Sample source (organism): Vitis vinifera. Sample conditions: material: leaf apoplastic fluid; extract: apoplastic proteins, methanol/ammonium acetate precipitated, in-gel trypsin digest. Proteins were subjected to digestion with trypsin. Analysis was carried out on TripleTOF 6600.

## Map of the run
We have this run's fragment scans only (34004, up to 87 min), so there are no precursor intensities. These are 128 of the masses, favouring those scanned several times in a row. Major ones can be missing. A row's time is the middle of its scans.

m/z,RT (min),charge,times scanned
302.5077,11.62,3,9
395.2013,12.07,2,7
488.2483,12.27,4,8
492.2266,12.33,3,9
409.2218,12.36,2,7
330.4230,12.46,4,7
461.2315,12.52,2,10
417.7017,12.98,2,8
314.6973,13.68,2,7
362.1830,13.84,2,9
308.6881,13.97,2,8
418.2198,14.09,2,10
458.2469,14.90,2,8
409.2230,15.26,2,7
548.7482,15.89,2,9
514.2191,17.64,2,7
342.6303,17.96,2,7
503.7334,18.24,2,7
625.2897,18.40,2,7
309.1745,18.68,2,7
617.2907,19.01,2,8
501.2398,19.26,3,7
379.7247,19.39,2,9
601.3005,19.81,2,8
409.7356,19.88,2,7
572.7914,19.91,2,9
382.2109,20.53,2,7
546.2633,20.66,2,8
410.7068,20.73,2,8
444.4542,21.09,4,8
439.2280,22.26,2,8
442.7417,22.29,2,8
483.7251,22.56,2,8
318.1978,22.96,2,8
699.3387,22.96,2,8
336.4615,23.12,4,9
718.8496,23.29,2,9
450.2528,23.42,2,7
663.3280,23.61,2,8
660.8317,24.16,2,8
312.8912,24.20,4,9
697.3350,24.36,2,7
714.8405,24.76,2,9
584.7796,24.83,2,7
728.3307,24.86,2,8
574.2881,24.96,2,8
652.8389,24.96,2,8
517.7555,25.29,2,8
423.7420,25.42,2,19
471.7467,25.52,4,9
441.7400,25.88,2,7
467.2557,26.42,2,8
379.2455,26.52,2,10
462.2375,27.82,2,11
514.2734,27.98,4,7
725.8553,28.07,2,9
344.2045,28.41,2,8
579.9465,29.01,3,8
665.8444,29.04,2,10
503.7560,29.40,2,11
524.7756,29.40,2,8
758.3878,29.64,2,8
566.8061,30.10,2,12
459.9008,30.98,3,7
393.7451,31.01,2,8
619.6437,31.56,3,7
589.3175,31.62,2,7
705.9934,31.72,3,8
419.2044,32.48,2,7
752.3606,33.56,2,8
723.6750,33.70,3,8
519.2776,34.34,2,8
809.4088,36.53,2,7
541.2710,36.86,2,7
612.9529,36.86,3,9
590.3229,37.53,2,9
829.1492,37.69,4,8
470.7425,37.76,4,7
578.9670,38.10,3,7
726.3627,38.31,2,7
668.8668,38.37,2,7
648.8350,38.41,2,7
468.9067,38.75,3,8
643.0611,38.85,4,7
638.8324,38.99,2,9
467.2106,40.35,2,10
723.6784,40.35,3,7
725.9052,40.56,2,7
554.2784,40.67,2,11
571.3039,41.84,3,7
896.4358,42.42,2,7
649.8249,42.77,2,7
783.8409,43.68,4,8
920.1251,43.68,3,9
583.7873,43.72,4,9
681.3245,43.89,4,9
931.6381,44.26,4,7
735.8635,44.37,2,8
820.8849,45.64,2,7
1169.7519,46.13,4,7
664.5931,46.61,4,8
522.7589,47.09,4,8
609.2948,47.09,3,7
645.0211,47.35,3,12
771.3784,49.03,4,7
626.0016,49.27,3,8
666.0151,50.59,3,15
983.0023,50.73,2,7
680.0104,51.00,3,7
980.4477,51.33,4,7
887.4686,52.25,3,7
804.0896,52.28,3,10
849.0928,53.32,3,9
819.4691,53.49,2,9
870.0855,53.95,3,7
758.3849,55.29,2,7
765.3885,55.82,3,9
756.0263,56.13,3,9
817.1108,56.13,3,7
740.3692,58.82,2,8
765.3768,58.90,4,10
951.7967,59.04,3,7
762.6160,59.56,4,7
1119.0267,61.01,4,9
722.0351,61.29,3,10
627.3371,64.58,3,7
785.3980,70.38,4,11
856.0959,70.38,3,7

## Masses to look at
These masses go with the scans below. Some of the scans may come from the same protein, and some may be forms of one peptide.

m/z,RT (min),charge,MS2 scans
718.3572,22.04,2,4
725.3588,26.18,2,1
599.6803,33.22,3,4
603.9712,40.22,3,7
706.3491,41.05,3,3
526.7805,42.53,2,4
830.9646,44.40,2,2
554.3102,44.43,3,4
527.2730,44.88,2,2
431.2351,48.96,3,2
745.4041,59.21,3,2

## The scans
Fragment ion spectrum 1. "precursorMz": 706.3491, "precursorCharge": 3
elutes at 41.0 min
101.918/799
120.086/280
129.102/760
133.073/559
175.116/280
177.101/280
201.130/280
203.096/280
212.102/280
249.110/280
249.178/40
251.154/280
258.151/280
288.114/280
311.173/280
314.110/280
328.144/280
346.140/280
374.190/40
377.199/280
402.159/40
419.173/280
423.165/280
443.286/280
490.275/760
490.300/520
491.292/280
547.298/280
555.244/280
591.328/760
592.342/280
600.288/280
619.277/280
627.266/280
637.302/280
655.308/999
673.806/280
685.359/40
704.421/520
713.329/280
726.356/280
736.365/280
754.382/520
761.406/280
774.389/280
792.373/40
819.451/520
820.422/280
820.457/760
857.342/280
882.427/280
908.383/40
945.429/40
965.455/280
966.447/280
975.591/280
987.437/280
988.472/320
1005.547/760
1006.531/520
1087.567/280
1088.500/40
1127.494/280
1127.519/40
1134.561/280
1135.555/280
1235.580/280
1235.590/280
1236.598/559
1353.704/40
Fragment ions: 377.199 is y3 +ETK, 490.275 is y4 +L, 591.328 is y5 +T, 704.421 is y6 +I, 819.451 is y7 +D, 1005.547 is y9 +GE, 1134.561 is y10 +E, 1235.590 is y11 +T, 655.308 is b5, 754.382 is b6 +V, 882.427 is b7 +Q, 129.102 is y1-H2O, 988.472 is y9-NH3, 673.806 is y12-NH3++, 637.302 is b5-H2O, 736.365 is b6-H2O, 965.455 is b8-H2O, 966.447 is b8-NH3, 288.114 is int. TEG, 1135.555 is y10 iso1
Best hit: KYDFTVQTEGEDITLETK (prob. 99%)
Source protein: FAS1 domain-containing protein (VitviT2T_018158, A0ABY9CZR6)

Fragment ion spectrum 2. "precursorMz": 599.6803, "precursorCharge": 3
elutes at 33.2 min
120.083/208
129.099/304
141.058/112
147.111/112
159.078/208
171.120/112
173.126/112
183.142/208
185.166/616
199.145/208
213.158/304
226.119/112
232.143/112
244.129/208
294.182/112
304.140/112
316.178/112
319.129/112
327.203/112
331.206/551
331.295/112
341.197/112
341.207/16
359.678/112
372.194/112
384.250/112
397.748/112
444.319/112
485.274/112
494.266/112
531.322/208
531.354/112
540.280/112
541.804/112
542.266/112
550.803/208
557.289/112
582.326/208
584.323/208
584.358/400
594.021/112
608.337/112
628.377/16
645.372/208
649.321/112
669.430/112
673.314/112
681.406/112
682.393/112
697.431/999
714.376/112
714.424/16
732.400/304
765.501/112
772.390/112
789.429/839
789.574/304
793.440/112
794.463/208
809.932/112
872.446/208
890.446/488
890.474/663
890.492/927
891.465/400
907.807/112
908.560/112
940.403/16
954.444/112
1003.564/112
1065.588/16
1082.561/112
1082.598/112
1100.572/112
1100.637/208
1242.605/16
Fragment ions: 232.143 is y2 +GR, 331.206 is y3 +V, 531.322 is y5 +SI, 645.372 is y6 +N, 732.400 is y7 +S, 789.429 is y8 +G, 890.474 is y9 +T, 1003.564 is y10 +L, 1100.637 is y11 +P, 550.803 is y11++, 213.158 is b2 +IV, 584.323 is b5 +DKQ, 697.431 is b6 +I, 794.463 is b7 +P, 397.748 is b7++, 714.376 is y7-H2O, 772.390 is y8-NH3, 872.446 is y9-H2O, 1082.598 is y11-H2O, 541.804 is y11-H2O++, 185.166 is a2, 669.430 is a6, 594.021 is p-NH3+++, 159.078 is int. TG, 244.129 is int. DK, 372.194 is int. DKQ, 485.274 is int. DKQI, 891.465 is y9 iso1
Best hit: IVDKQIPLTGSNSIVGR (prob. 99%)
Source protein: Superoxide dismutase [Cu-Zn] (VitviT2T_021171, A0ABY9D661)

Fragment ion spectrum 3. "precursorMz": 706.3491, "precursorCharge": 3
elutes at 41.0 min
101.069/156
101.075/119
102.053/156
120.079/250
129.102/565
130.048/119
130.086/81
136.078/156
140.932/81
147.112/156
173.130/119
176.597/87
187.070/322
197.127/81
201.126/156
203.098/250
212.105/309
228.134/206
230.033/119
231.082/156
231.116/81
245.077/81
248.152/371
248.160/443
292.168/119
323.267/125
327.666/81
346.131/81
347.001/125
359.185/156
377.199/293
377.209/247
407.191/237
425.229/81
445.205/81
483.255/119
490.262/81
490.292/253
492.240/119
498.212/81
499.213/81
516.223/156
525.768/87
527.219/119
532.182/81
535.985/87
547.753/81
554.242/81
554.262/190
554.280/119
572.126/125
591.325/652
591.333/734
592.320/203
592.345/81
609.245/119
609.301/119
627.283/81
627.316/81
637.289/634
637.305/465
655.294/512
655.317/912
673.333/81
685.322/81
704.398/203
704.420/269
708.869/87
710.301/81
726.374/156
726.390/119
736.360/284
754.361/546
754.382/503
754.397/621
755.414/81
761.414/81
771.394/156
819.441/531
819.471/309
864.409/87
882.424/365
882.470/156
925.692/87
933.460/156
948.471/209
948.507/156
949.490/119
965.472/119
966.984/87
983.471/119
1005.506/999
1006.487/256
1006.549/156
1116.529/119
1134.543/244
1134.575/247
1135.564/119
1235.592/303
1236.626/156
The same precursor as scan 1 and at about the same time. Shared peaks include scan 1's b6, b7, y3, y5, y6, y7, y10 and y11.
Fragment ions: 147.112 is y1 +K, 248.160 is y2 +T, 377.199 is y3 +E, 490.292 is y4 +L, 591.333 is y5 +T, 704.420 is y6 +I, 819.441 is y7 +D, 948.471 is y8 +E, 1005.506 is y9 +G, 1134.543 is y10 +E, 1235.592 is y11 +T, 292.168 is b2 +KY, 407.191 is b3 +D, 554.262 is b4 +F, 655.317 is b5 +T, 754.382 is b6 +V, 882.424 is b7 +Q, 983.471 is b8 +T, 492.240 is b8++, 129.102 is y1-H2O, 130.086 is y1-NH3, 359.185 is y3-H2O, 1116.529 is y10-H2O, 609.301 is y11-H2O++, 673.333 is y12-H2O++, 637.305 is b5-H2O, 736.360 is b6-H2O, 864.409 is b7-H2O, 965.472 is b8-H2O, 483.255 is b8-H2O++, 547.753 is b9-H2O++, 627.316 is a5, 726.374 is a6, 173.130 is int. TV-CO, 187.070 is int. EG, 201.126 is int. TV, 228.134 is int. VQ, 245.077 is int. ED, 527.219 is int. YDFT, 101.069 is Imm-Q, 102.053 is Imm-E, 120.079 is Imm-F, 136.078 is Imm-Y, 592.345 is y5 iso1, 949.490 is y8 iso1, 1135.564 is y10 iso1
Best hit: KYDFTVQTEGEDITLETK (prob. 99%)
Source protein: FAS1 domain-containing protein (VitviT2T_018158, A0ABY9CZR6)

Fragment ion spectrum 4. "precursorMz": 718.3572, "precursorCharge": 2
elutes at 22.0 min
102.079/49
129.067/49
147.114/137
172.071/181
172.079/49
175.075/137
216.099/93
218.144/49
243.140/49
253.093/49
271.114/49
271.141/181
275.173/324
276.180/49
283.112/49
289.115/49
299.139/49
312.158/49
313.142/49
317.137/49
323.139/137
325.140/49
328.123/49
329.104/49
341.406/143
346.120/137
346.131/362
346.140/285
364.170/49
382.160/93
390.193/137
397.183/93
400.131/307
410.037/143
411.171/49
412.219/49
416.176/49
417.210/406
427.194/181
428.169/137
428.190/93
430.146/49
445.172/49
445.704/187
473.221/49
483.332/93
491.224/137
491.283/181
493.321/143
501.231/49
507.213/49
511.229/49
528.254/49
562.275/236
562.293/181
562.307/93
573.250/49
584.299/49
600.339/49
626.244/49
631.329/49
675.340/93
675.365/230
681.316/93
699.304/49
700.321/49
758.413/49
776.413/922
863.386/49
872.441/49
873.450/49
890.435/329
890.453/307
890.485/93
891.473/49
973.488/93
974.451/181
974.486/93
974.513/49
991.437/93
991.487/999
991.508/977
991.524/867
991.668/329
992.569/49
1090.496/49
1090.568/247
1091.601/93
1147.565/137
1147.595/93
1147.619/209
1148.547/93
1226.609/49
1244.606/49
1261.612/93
Fragment ions: 147.114 is y1 +K, 218.144 is y2 +A, 275.173 is y3 +G, 390.193 is y4 +D, 562.275 is y6 +AT, 675.365 is y7 +L, 776.413 is y8 +T, 890.453 is y9 +N, 991.508 is y10 +T, 1090.568 is y11 +V, 1147.595 is y12 +G, 1261.612 is y13 +N, 631.329 is y13++, 175.075 is b2 +SS, 289.115 is b3 +N, 346.140 is b4 +G, 473.221 is y5-H2O, 758.413 is y8-H2O, 872.441 is y9-H2O, 873.450 is y9-NH3, 973.488 is y10-H2O, 974.486 is y10-NH3, 1244.606 is y13-NH3, 271.114 is b3-H2O, 328.123 is b4-H2O, 329.104 is b4-NH3, 427.194 is b5-H2O, 428.169 is b5-NH3, 528.254 is b6-H2O, 271.141 is int. NGV, 276.180 is y3 iso1, 428.190 is b5-H2O iso1
Best hit: SSNGVTNTLATDGAK (prob. 99%)
Source protein: FAS1 domain-containing protein (VitviT2T_018158, A0ABY9CZR6)

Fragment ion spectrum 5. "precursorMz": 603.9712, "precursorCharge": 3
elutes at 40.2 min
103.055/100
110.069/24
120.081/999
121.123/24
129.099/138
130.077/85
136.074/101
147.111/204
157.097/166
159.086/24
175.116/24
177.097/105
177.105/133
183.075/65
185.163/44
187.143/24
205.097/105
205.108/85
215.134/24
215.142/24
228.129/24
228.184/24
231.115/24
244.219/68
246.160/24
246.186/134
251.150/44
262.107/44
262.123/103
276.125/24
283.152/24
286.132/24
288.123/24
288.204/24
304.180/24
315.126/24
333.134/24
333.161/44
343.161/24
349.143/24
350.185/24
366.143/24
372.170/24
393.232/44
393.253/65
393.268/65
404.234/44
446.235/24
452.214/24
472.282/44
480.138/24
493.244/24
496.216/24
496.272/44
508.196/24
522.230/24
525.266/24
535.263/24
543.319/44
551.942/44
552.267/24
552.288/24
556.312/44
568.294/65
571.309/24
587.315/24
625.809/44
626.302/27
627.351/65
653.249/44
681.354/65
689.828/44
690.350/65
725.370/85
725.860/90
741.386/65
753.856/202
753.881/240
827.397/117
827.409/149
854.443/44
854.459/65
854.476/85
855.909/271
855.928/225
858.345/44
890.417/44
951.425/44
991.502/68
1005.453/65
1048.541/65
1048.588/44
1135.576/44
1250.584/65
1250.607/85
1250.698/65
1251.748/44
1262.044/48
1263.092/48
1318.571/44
Fragment ions: 147.111 is y1 +K, 246.186 is y2 +V, 393.253 is y3 +F, 556.312 is y4 +Y, 627.351 is y5 +A, 741.386 is y6 +N, 854.476 is y7 +L, 991.502 is y8 +H, 496.272 is y8++, 1048.541 is y9 +G, 1135.576 is y10 +S, 568.294 is y10++, 1250.607 is y11 +D, 625.809 is y11++, 689.828 is y12++ +Q, 725.370 is y13++ +A, 753.881 is y14++ +G, 827.409 is y15++ +F, 551.942 is y15+++, 855.909 is y16++ +G, 157.097 is b2 +VG, 535.263 is b11++, 681.354 is y12-NH3++, 129.099 is a2, 177.105 is int. GF-CO, 205.097 is int. GF, 228.129 is int. LN, 251.150 is int. HL, 262.123 is int. GFG, 315.126 is int. AQD, 496.216 is int. NAYF, 110.069 is Imm-H, 120.081 is Imm-F, 136.074 is Imm-Y, 552.267 is y15+++ iso1, 626.302 is y11++ iso1, 725.860 is y13++ iso1
Best hit: VGFGAQDSGHLNAYFVK (prob. 99%)
Source protein: FAS1 domain-containing protein (VitviT2T_018158, A0ABY9CZR6)

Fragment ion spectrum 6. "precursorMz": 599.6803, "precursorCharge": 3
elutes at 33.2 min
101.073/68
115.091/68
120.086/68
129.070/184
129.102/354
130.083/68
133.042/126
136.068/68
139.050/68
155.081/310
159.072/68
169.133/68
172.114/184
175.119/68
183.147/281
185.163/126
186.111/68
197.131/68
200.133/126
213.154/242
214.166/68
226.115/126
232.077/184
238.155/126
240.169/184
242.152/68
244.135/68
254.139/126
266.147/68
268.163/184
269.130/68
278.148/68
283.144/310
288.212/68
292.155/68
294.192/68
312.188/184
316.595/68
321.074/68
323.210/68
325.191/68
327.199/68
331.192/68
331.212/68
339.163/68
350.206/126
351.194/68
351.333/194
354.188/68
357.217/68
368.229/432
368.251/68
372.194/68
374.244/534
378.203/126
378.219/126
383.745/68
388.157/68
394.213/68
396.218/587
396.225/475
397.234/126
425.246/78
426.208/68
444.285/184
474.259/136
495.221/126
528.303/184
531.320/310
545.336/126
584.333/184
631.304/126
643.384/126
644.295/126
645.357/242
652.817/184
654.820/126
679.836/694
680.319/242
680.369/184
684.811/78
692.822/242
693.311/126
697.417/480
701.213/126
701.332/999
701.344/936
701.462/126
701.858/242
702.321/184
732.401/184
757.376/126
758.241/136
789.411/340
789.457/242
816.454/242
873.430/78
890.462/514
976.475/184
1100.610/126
Same precursor as scan 2 and at about the same time. Shared peaks include that scan's b5, b6, y3, y5, y6, y7, y8 and y9.
Fragment ions: 175.119 is y1 +R, 331.212 is y3 +VG, 444.285 is y4 +I, 531.320 is y5 +S, 645.357 is y6 +N, 732.401 is y7 +S, 789.411 is y8 +G, 890.462 is y9 +T, 1100.610 is y11 +PL, 213.154 is b2 +IV, 584.333 is b5 +DKQ, 697.417 is b6 +I, 873.430 is y9-NH3, 680.369 is b6-NH3, 185.163 is a2, 101.073 is Imm-Q
Best hit: IVDKQIPLTGSNSIVGR (prob. 99%)
Source protein: Superoxide dismutase [Cu-Zn] (VitviT2T_021171, A0ABY9D661)

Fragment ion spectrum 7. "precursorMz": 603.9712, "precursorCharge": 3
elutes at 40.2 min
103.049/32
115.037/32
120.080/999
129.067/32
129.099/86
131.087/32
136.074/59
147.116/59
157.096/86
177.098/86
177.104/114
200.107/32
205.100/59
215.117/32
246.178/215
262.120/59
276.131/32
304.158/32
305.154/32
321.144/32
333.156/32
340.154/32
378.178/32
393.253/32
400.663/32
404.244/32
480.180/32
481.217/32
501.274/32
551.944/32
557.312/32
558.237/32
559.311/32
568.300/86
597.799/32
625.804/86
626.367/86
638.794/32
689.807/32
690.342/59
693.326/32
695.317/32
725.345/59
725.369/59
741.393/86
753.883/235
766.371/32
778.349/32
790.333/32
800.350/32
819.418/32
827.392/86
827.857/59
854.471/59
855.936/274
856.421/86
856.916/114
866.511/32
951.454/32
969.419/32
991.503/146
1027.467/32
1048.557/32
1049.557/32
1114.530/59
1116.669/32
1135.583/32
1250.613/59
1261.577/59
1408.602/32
The same precursor as scan 5 and at about the same time. The peaks in common include that scan's y10, y10++, y11, y11++, y13++, y14++, y15++ and y15+++.
Fragment ions: 147.116 is y1 +K, 246.178 is y2 +V, 393.253 is y3 +F, 741.393 is y6 +NAY, 854.471 is y7 +L, 991.503 is y8 +H, 1048.557 is y9 +G, 1135.583 is y10 +S, 568.300 is y10++, 1250.613 is y11 +D, 625.804 is y11++, 725.369 is y13++ +AQ, 753.883 is y14++ +G, 827.392 is y15++ +F, 551.944 is y15+++, 855.936 is y16++ +G, 157.096 is b2 +VG, 304.158 is b3 +F, 559.311 is y10-H2O++, 129.099 is a2, 129.067 is int. GA, 177.104 is int. GF-CO, 200.107 is int. AQ, 205.100 is int. GF, 262.120 is int. GFG, 276.131 is int. FGA, 333.156 is int. GFGA, 120.080 is Imm-F, 136.074 is Imm-Y, 1049.557 is y9 iso1
Best hit: VGFGAQDSGHLNAYFVK (prob. 99%)
Source protein: FAS1 domain-containing protein (VitviT2T_018158, A0ABY9CZR6)

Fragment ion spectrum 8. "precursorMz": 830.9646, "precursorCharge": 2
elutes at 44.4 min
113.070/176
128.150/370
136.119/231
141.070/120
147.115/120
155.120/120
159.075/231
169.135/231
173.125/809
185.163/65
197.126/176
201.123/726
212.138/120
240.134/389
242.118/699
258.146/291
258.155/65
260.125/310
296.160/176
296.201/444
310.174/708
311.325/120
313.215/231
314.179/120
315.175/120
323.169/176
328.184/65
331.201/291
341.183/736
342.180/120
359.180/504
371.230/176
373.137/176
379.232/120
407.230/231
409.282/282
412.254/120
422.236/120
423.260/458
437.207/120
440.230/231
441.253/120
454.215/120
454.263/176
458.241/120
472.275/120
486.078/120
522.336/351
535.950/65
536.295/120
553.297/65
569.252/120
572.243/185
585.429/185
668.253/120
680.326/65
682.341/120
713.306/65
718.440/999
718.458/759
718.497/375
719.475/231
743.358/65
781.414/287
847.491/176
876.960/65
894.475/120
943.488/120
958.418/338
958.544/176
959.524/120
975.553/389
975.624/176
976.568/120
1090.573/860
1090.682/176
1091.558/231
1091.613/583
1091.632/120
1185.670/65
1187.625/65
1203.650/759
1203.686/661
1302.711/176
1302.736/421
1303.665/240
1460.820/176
Fragment ions: 147.115 is y1 +K, 310.174 is y2 +Y, 423.260 is y3 +L, 522.336 is y4 +V, 718.458 is y6 +PV, 847.491 is y7 +E, 975.553 is y8 +Q, 1090.573 is y9 +D, 1203.650 is y10 +L, 1302.736 is y11 +V, 1460.820 is y13 +GT, 781.414 is y14++ +T, 201.123 is b2 +VT, 258.146 is b3 +G, 359.180 is b4 +T, 943.488 is b9, 958.544 is y8-NH3, 1185.670 is y10-H2O, 240.134 is b3-H2O, 341.183 is b4-H2O, 173.125 is a2, 331.201 is a4, 159.075 is int. TG, 169.135 is int. PV-CO, 197.126 is int. PV, 242.118 is int. TGT-H2O, 260.125 is int. TGT, 296.201 is int. PVV, 328.184 is int. VLD, 371.230 is int. GTVL, 373.137 is int. DQE, 409.282 is int. PVVL, 976.568 is y8 iso1
Best hit: VTGTVLDQEPVVLYK (prob. 99%)
Source protein: FAS1 domain-containing protein (VitviT2T_018158, A0ABY9CZR6)

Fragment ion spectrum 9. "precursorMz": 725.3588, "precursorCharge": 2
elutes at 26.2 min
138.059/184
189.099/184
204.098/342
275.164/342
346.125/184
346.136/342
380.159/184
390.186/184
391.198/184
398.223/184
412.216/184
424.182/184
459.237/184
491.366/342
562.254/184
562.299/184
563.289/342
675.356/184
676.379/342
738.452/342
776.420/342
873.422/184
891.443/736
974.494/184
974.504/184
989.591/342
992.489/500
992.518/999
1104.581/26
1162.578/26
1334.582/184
Fragment ions: 275.164 is y3 +GAK, 390.186 is y4 +D, 562.299 is y6 +AT, 675.356 is y7 +L, 776.420 is y8 +T, 1104.581 is y11 +LTN, 346.136 is b4, 459.237 is b5 +L, 873.422 is y9-NH3, 974.494 is y10-NH3
Best hit: SSNGLTNTLATDGAK (prob. 90%)
Source protein: a variant or close relative of FAS1 domain-containing protein (VitviT2T_018158, A0ABY9CZR6)

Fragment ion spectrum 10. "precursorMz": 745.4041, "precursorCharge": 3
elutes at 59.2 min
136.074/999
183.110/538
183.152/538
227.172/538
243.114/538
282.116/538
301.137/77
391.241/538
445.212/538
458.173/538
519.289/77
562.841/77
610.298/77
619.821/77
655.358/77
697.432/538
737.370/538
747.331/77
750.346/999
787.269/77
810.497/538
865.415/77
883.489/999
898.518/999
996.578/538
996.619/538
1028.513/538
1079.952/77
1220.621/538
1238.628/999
Fragment ions: 391.241 is y3 +MLK, 519.289 is y4 +Q, 737.370 is y6 +SM, 865.415 is y7 +Q, 1028.513 is y8 +Y, 1238.628 is y10 +PI, 619.821 is y10++, 883.489 is b8, 996.578 is b9 +I, 1220.621 is y10-H2O, 227.172 is int. LL, 136.074 is Imm-Y
Best hit: VSLLLYHGIPIYQSMQMLK (prob. 90%)
Source protein: FAS1 domain-containing protein (VitviT2T_018158, A0ABY9CZR6)

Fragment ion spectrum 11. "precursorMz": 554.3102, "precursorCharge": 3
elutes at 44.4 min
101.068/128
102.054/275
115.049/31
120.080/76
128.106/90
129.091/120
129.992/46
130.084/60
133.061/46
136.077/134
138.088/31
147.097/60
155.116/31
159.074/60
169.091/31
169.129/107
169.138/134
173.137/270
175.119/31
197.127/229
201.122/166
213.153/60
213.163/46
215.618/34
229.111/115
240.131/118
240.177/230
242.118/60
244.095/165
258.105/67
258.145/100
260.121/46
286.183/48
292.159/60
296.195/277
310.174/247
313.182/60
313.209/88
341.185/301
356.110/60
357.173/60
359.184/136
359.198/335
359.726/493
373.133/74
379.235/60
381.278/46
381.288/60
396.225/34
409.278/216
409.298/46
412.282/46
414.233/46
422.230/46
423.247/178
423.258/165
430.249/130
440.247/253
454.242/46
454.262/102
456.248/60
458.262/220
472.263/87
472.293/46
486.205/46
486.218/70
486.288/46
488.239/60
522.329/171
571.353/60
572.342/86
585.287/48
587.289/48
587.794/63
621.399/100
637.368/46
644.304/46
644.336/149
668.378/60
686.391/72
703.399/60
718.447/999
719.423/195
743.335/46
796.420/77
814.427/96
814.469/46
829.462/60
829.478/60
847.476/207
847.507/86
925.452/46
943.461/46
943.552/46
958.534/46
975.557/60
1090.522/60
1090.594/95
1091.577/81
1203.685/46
The same neutral mass as scan 8, in a different charge state and at about the same time. The peaks in common include scan 8's b3, y2, y3, y4, y6, y7, y8 and y9.
Fragment ions: 310.174 is y2 +YK, 423.258 is y3 +L, 522.329 is y4 +V, 621.399 is y5 +V, 718.447 is y6 +P, 359.726 is y6++, 847.507 is y7 +E, 975.557 is y8 +Q, 1090.594 is y9 +D, 1203.685 is y10 +L, 201.122 is b2 +VT, 258.145 is b3 +G, 359.198 is b4 +T, 458.262 is b5 +V, 571.353 is b6 +L, 686.391 is b7 +D, 814.427 is b8 +Q, 943.461 is b9 +E, 130.084 is y1-NH3, 829.478 is y7-H2O, 958.534 is y8-NH3, 240.131 is b3-H2O, 341.185 is b4-H2O, 440.247 is b5-H2O, 668.378 is b7-H2O, 796.420 is b8-H2O, 925.452 is b9-H2O, 159.074 is int. TG, 169.138 is int. PV-CO, 197.127 is int. PV, 213.163 is int. VL, 242.118 is int. TGT-H2O, 244.095 is int. DQ, 258.105 is int. QE, 260.121 is int. TGT, 296.195 is int. PVV, 357.173 is int. LDQ, 373.133 is int. DQE, 409.278 is int. PVVL, 456.248 is int. VLDQ, 486.218 is int. LDQE, 572.342 is int. PVVLY, 101.068 is Imm-Q, 102.054 is Imm-E, 136.077 is Imm-Y
Best hit: VTGTVLDQEPVVLYK (prob. 99%)
Source protein: FAS1 domain-containing protein (VitviT2T_018158, A0ABY9CZR6)

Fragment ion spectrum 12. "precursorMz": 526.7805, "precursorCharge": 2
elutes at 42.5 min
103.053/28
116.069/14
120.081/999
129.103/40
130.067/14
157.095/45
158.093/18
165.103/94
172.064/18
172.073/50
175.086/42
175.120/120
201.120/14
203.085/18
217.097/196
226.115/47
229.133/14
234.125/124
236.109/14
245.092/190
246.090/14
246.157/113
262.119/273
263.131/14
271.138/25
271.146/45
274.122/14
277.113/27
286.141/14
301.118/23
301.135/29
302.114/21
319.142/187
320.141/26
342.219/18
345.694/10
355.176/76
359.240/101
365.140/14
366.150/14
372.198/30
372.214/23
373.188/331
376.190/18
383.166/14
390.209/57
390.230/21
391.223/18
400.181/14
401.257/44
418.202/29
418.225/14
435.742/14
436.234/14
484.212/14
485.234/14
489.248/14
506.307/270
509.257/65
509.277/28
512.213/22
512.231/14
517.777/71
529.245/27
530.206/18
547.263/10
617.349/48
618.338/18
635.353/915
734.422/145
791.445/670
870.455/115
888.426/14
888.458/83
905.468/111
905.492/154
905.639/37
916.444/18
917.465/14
Fragment ions: 175.120 is y1 +R, 246.157 is y2 +A, 359.240 is y3 +L, 506.307 is y4 +F, 635.353 is y5 +E, 734.422 is y6 +V, 791.445 is y7 +G, 905.492 is y8 +N, 262.119 is b2 +FN, 319.142 is b3 +G, 418.202 is b4 +V, 547.263 is b5 +E, 158.093 is y1-NH3, 229.133 is y2-NH3, 342.219 is y3-NH3, 617.349 is y5-H2O, 618.338 is y5-NH3, 888.458 is y8-NH3, 245.092 is b2-NH3, 301.135 is b3-H2O, 302.114 is b3-NH3, 529.245 is b5-H2O, 234.125 is a2, 390.209 is a4, 517.777 is p-H2O++, 129.103 is int. GV-CO, 157.095 is int. GV, 172.073 is int. NG, 271.138 is int. NGV, 286.141 is int. GVE, 376.190 is int. VEF, 400.181 is int. NGVE, 120.081 is Imm-F, 246.090 is b2-NH3 iso1, 320.141 is b3 iso1
Best hit: FNGVEFLAR (prob. 99%)
Source protein: Uncharacterized protein (VITISV_007322, A5AM41)

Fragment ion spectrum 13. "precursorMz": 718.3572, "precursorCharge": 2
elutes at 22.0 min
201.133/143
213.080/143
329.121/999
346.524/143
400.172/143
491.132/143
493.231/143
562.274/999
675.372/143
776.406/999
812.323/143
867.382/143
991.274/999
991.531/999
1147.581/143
The same precursor as scan 4 and at about the same time. Shared peaks include scan 4's y6, y7, y8 and y12.
Fragment ions: 562.274 is y6, 675.372 is y7 +L, 776.406 is y8 +T, 1147.581 is y12
Best hit: SSNGVTNTLATDGAK (prob. 90%)
Source protein: FAS1 domain-containing protein (VitviT2T_018158, A0ABY9CZR6)

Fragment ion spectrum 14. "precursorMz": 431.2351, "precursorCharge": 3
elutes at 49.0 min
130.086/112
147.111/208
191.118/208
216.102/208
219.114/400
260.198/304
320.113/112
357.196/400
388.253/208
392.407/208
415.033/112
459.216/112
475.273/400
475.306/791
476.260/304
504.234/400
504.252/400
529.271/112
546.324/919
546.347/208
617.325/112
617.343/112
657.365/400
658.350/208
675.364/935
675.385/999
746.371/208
Fragment ions: 147.111 is y1 +K, 260.198 is y2 +I, 388.253 is y4 +GA, 475.273 is y5 +S, 546.324 is y6 +A, 675.364 is y7 +E, 219.114 is b2 +AF, 504.252 is b5 +GDL, 617.325 is b6 +L, 746.371 is b7 +E, 130.086 is y1-NH3, 657.365 is y7-H2O, 658.350 is y7-NH3, 191.118 is a2
Best hit: AFGDLLEASGAIK (prob. 99%)
Source protein: FAS1 domain-containing protein (VitviT2T_018158, A0ABY9CZR6)

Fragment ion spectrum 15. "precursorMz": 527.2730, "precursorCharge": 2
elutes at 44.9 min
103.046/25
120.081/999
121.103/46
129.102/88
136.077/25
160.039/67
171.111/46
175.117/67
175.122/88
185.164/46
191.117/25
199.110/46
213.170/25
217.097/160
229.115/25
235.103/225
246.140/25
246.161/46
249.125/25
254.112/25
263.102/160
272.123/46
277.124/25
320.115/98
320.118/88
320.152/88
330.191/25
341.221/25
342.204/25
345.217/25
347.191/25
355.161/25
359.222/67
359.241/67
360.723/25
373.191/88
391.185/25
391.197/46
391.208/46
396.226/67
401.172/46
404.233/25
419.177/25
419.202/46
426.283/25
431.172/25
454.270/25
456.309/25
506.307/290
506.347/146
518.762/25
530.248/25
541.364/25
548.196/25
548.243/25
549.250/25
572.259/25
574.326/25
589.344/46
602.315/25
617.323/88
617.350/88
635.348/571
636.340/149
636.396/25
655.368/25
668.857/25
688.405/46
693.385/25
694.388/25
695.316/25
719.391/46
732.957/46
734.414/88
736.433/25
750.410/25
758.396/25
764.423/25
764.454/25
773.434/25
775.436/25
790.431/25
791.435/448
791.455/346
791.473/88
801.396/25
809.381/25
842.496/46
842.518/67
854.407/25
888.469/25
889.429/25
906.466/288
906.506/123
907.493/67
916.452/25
Compared with scan 12, the neutral mass is about 0.99 Da heavier. Recurring here: that scan's y1, y2, y3, y4, y5, y6 and y7. Moved by the same mass: scan 12's b2 to 263.102, b3 to 320.118, b5 to 548.243, y8 to 906.466.
Fragment ions: 175.117 is y1 +R, 246.161 is y2 +A, 359.241 is y3 +L, 506.307 is y4 +F, 635.348 is y5 +E, 734.414 is y6 +V, 791.435 is y7 +G, 396.226 is y7++, 906.466 is y8 +N[+0.9840], 263.102 is b2 +FN[+0.9840], 320.118 is b3 +G, 419.202 is b4 +V, 548.243 is b5 +E, 695.316 is b6 +F, 342.204 is y3-NH3, 617.350 is y5-H2O, 773.434 is y7-H2O, 888.469 is y8-H2O, 889.429 is y8-NH3, 401.172 is b4-H2O, 235.103 is a2, 391.197 is a4, 518.762 is p-NH3++, 229.115 is int. VE, 272.123 is int. N[+0.9840]GV, 120.081 is Imm-F
Best hit: FN[+0.9840]GVEFLAR (prob. 99%)
Source protein: Uncharacterized protein (VITISV_007322, A5AM41)

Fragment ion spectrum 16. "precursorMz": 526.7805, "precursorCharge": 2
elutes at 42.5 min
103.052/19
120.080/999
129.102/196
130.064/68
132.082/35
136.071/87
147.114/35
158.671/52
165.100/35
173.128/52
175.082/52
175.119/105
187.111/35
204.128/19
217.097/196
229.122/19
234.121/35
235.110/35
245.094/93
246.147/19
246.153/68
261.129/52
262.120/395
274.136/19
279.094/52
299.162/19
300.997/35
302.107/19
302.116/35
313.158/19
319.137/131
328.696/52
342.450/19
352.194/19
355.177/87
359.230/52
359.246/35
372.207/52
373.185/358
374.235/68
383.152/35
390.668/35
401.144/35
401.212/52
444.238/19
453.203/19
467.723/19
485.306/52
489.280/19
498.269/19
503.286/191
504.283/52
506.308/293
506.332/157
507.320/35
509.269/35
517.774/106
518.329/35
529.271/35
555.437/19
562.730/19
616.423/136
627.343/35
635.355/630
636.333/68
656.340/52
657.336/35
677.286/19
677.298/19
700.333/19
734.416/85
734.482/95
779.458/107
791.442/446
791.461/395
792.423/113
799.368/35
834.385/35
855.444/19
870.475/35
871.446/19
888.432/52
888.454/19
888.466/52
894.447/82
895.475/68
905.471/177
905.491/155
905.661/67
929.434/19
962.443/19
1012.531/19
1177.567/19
Same precursor as scan 12 and at about the same time. The peaks in common include scan 12's y1, y2, y3, y4, y5, y6, y7 and y8.
Fragment ions: 175.119 is y1 +R, 246.153 is y2 +A, 359.246 is y3 +L, 506.308 is y4 +F, 635.355 is y5 +E, 734.416 is y6 +V, 791.442 is y7 +G, 905.491 is y8 +N, 262.120 is b2 +FN, 319.137 is b3 +G, 229.122 is y2-NH3, 489.280 is y4-NH3, 888.454 is y8-NH3, 444.238 is y8-H2O++, 245.094 is b2-NH3, 302.116 is b3-NH3, 677.298 is b6-NH3, 234.121 is a2, 517.774 is p-H2O++, 120.080 is Imm-F, 507.320 is y4 iso1
Best hit: FNGVEFLAR (prob. 99%)
Source protein: Uncharacterized protein (VITISV_007322, A5AM41)

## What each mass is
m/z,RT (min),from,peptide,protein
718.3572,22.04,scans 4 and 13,SSNGVTNTLATDGAK,FAS1 domain-containing protein (A0ABY9CZR6)
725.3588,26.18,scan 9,SSNGLTNTLATDGAK,a variant or close relative of FAS1 domain-containing protein (A0ABY9CZR6)
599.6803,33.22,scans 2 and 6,IVDKQIPLTGSNSIVGR,Superoxide dismutase [Cu-Zn] (A0ABY9D661)
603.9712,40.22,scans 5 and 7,VGFGAQDSGHLNAYFVK,FAS1 domain-containing protein (A0ABY9CZR6)
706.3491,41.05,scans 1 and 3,KYDFTVQTEGEDITLETK,FAS1 domain-containing protein (A0ABY9CZR6)
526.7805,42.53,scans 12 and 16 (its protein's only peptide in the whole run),FNGVEFLAR,Uncharacterized protein (A5AM41) (rests on one peptide)
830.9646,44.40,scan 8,VTGTVLDQEPVVLYK,FAS1 domain-containing protein (A0ABY9CZR6)
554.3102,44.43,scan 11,VTGTVLDQEPVVLYK,FAS1 domain-containing protein (A0ABY9CZR6)
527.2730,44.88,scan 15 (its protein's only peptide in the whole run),FN[+0.9840]GVEFLAR,Uncharacterized protein (A5AM41) (rests on one peptide)
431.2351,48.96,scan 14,AFGDLLEASGAIK,FAS1 domain-containing protein (A0ABY9CZR6)
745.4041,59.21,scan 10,VSLLLYHGIPIYQSMQMLK,FAS1 domain-containing protein (A0ABY9CZR6)

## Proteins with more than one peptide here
- Scans 1, 3, 4, 5, 7, 8, 9, 10, 11, 13 and 14: 7 peptides of FAS1 domain-containing protein (VitviT2T_018158, A0ABY9CZR6) or of its close relatives.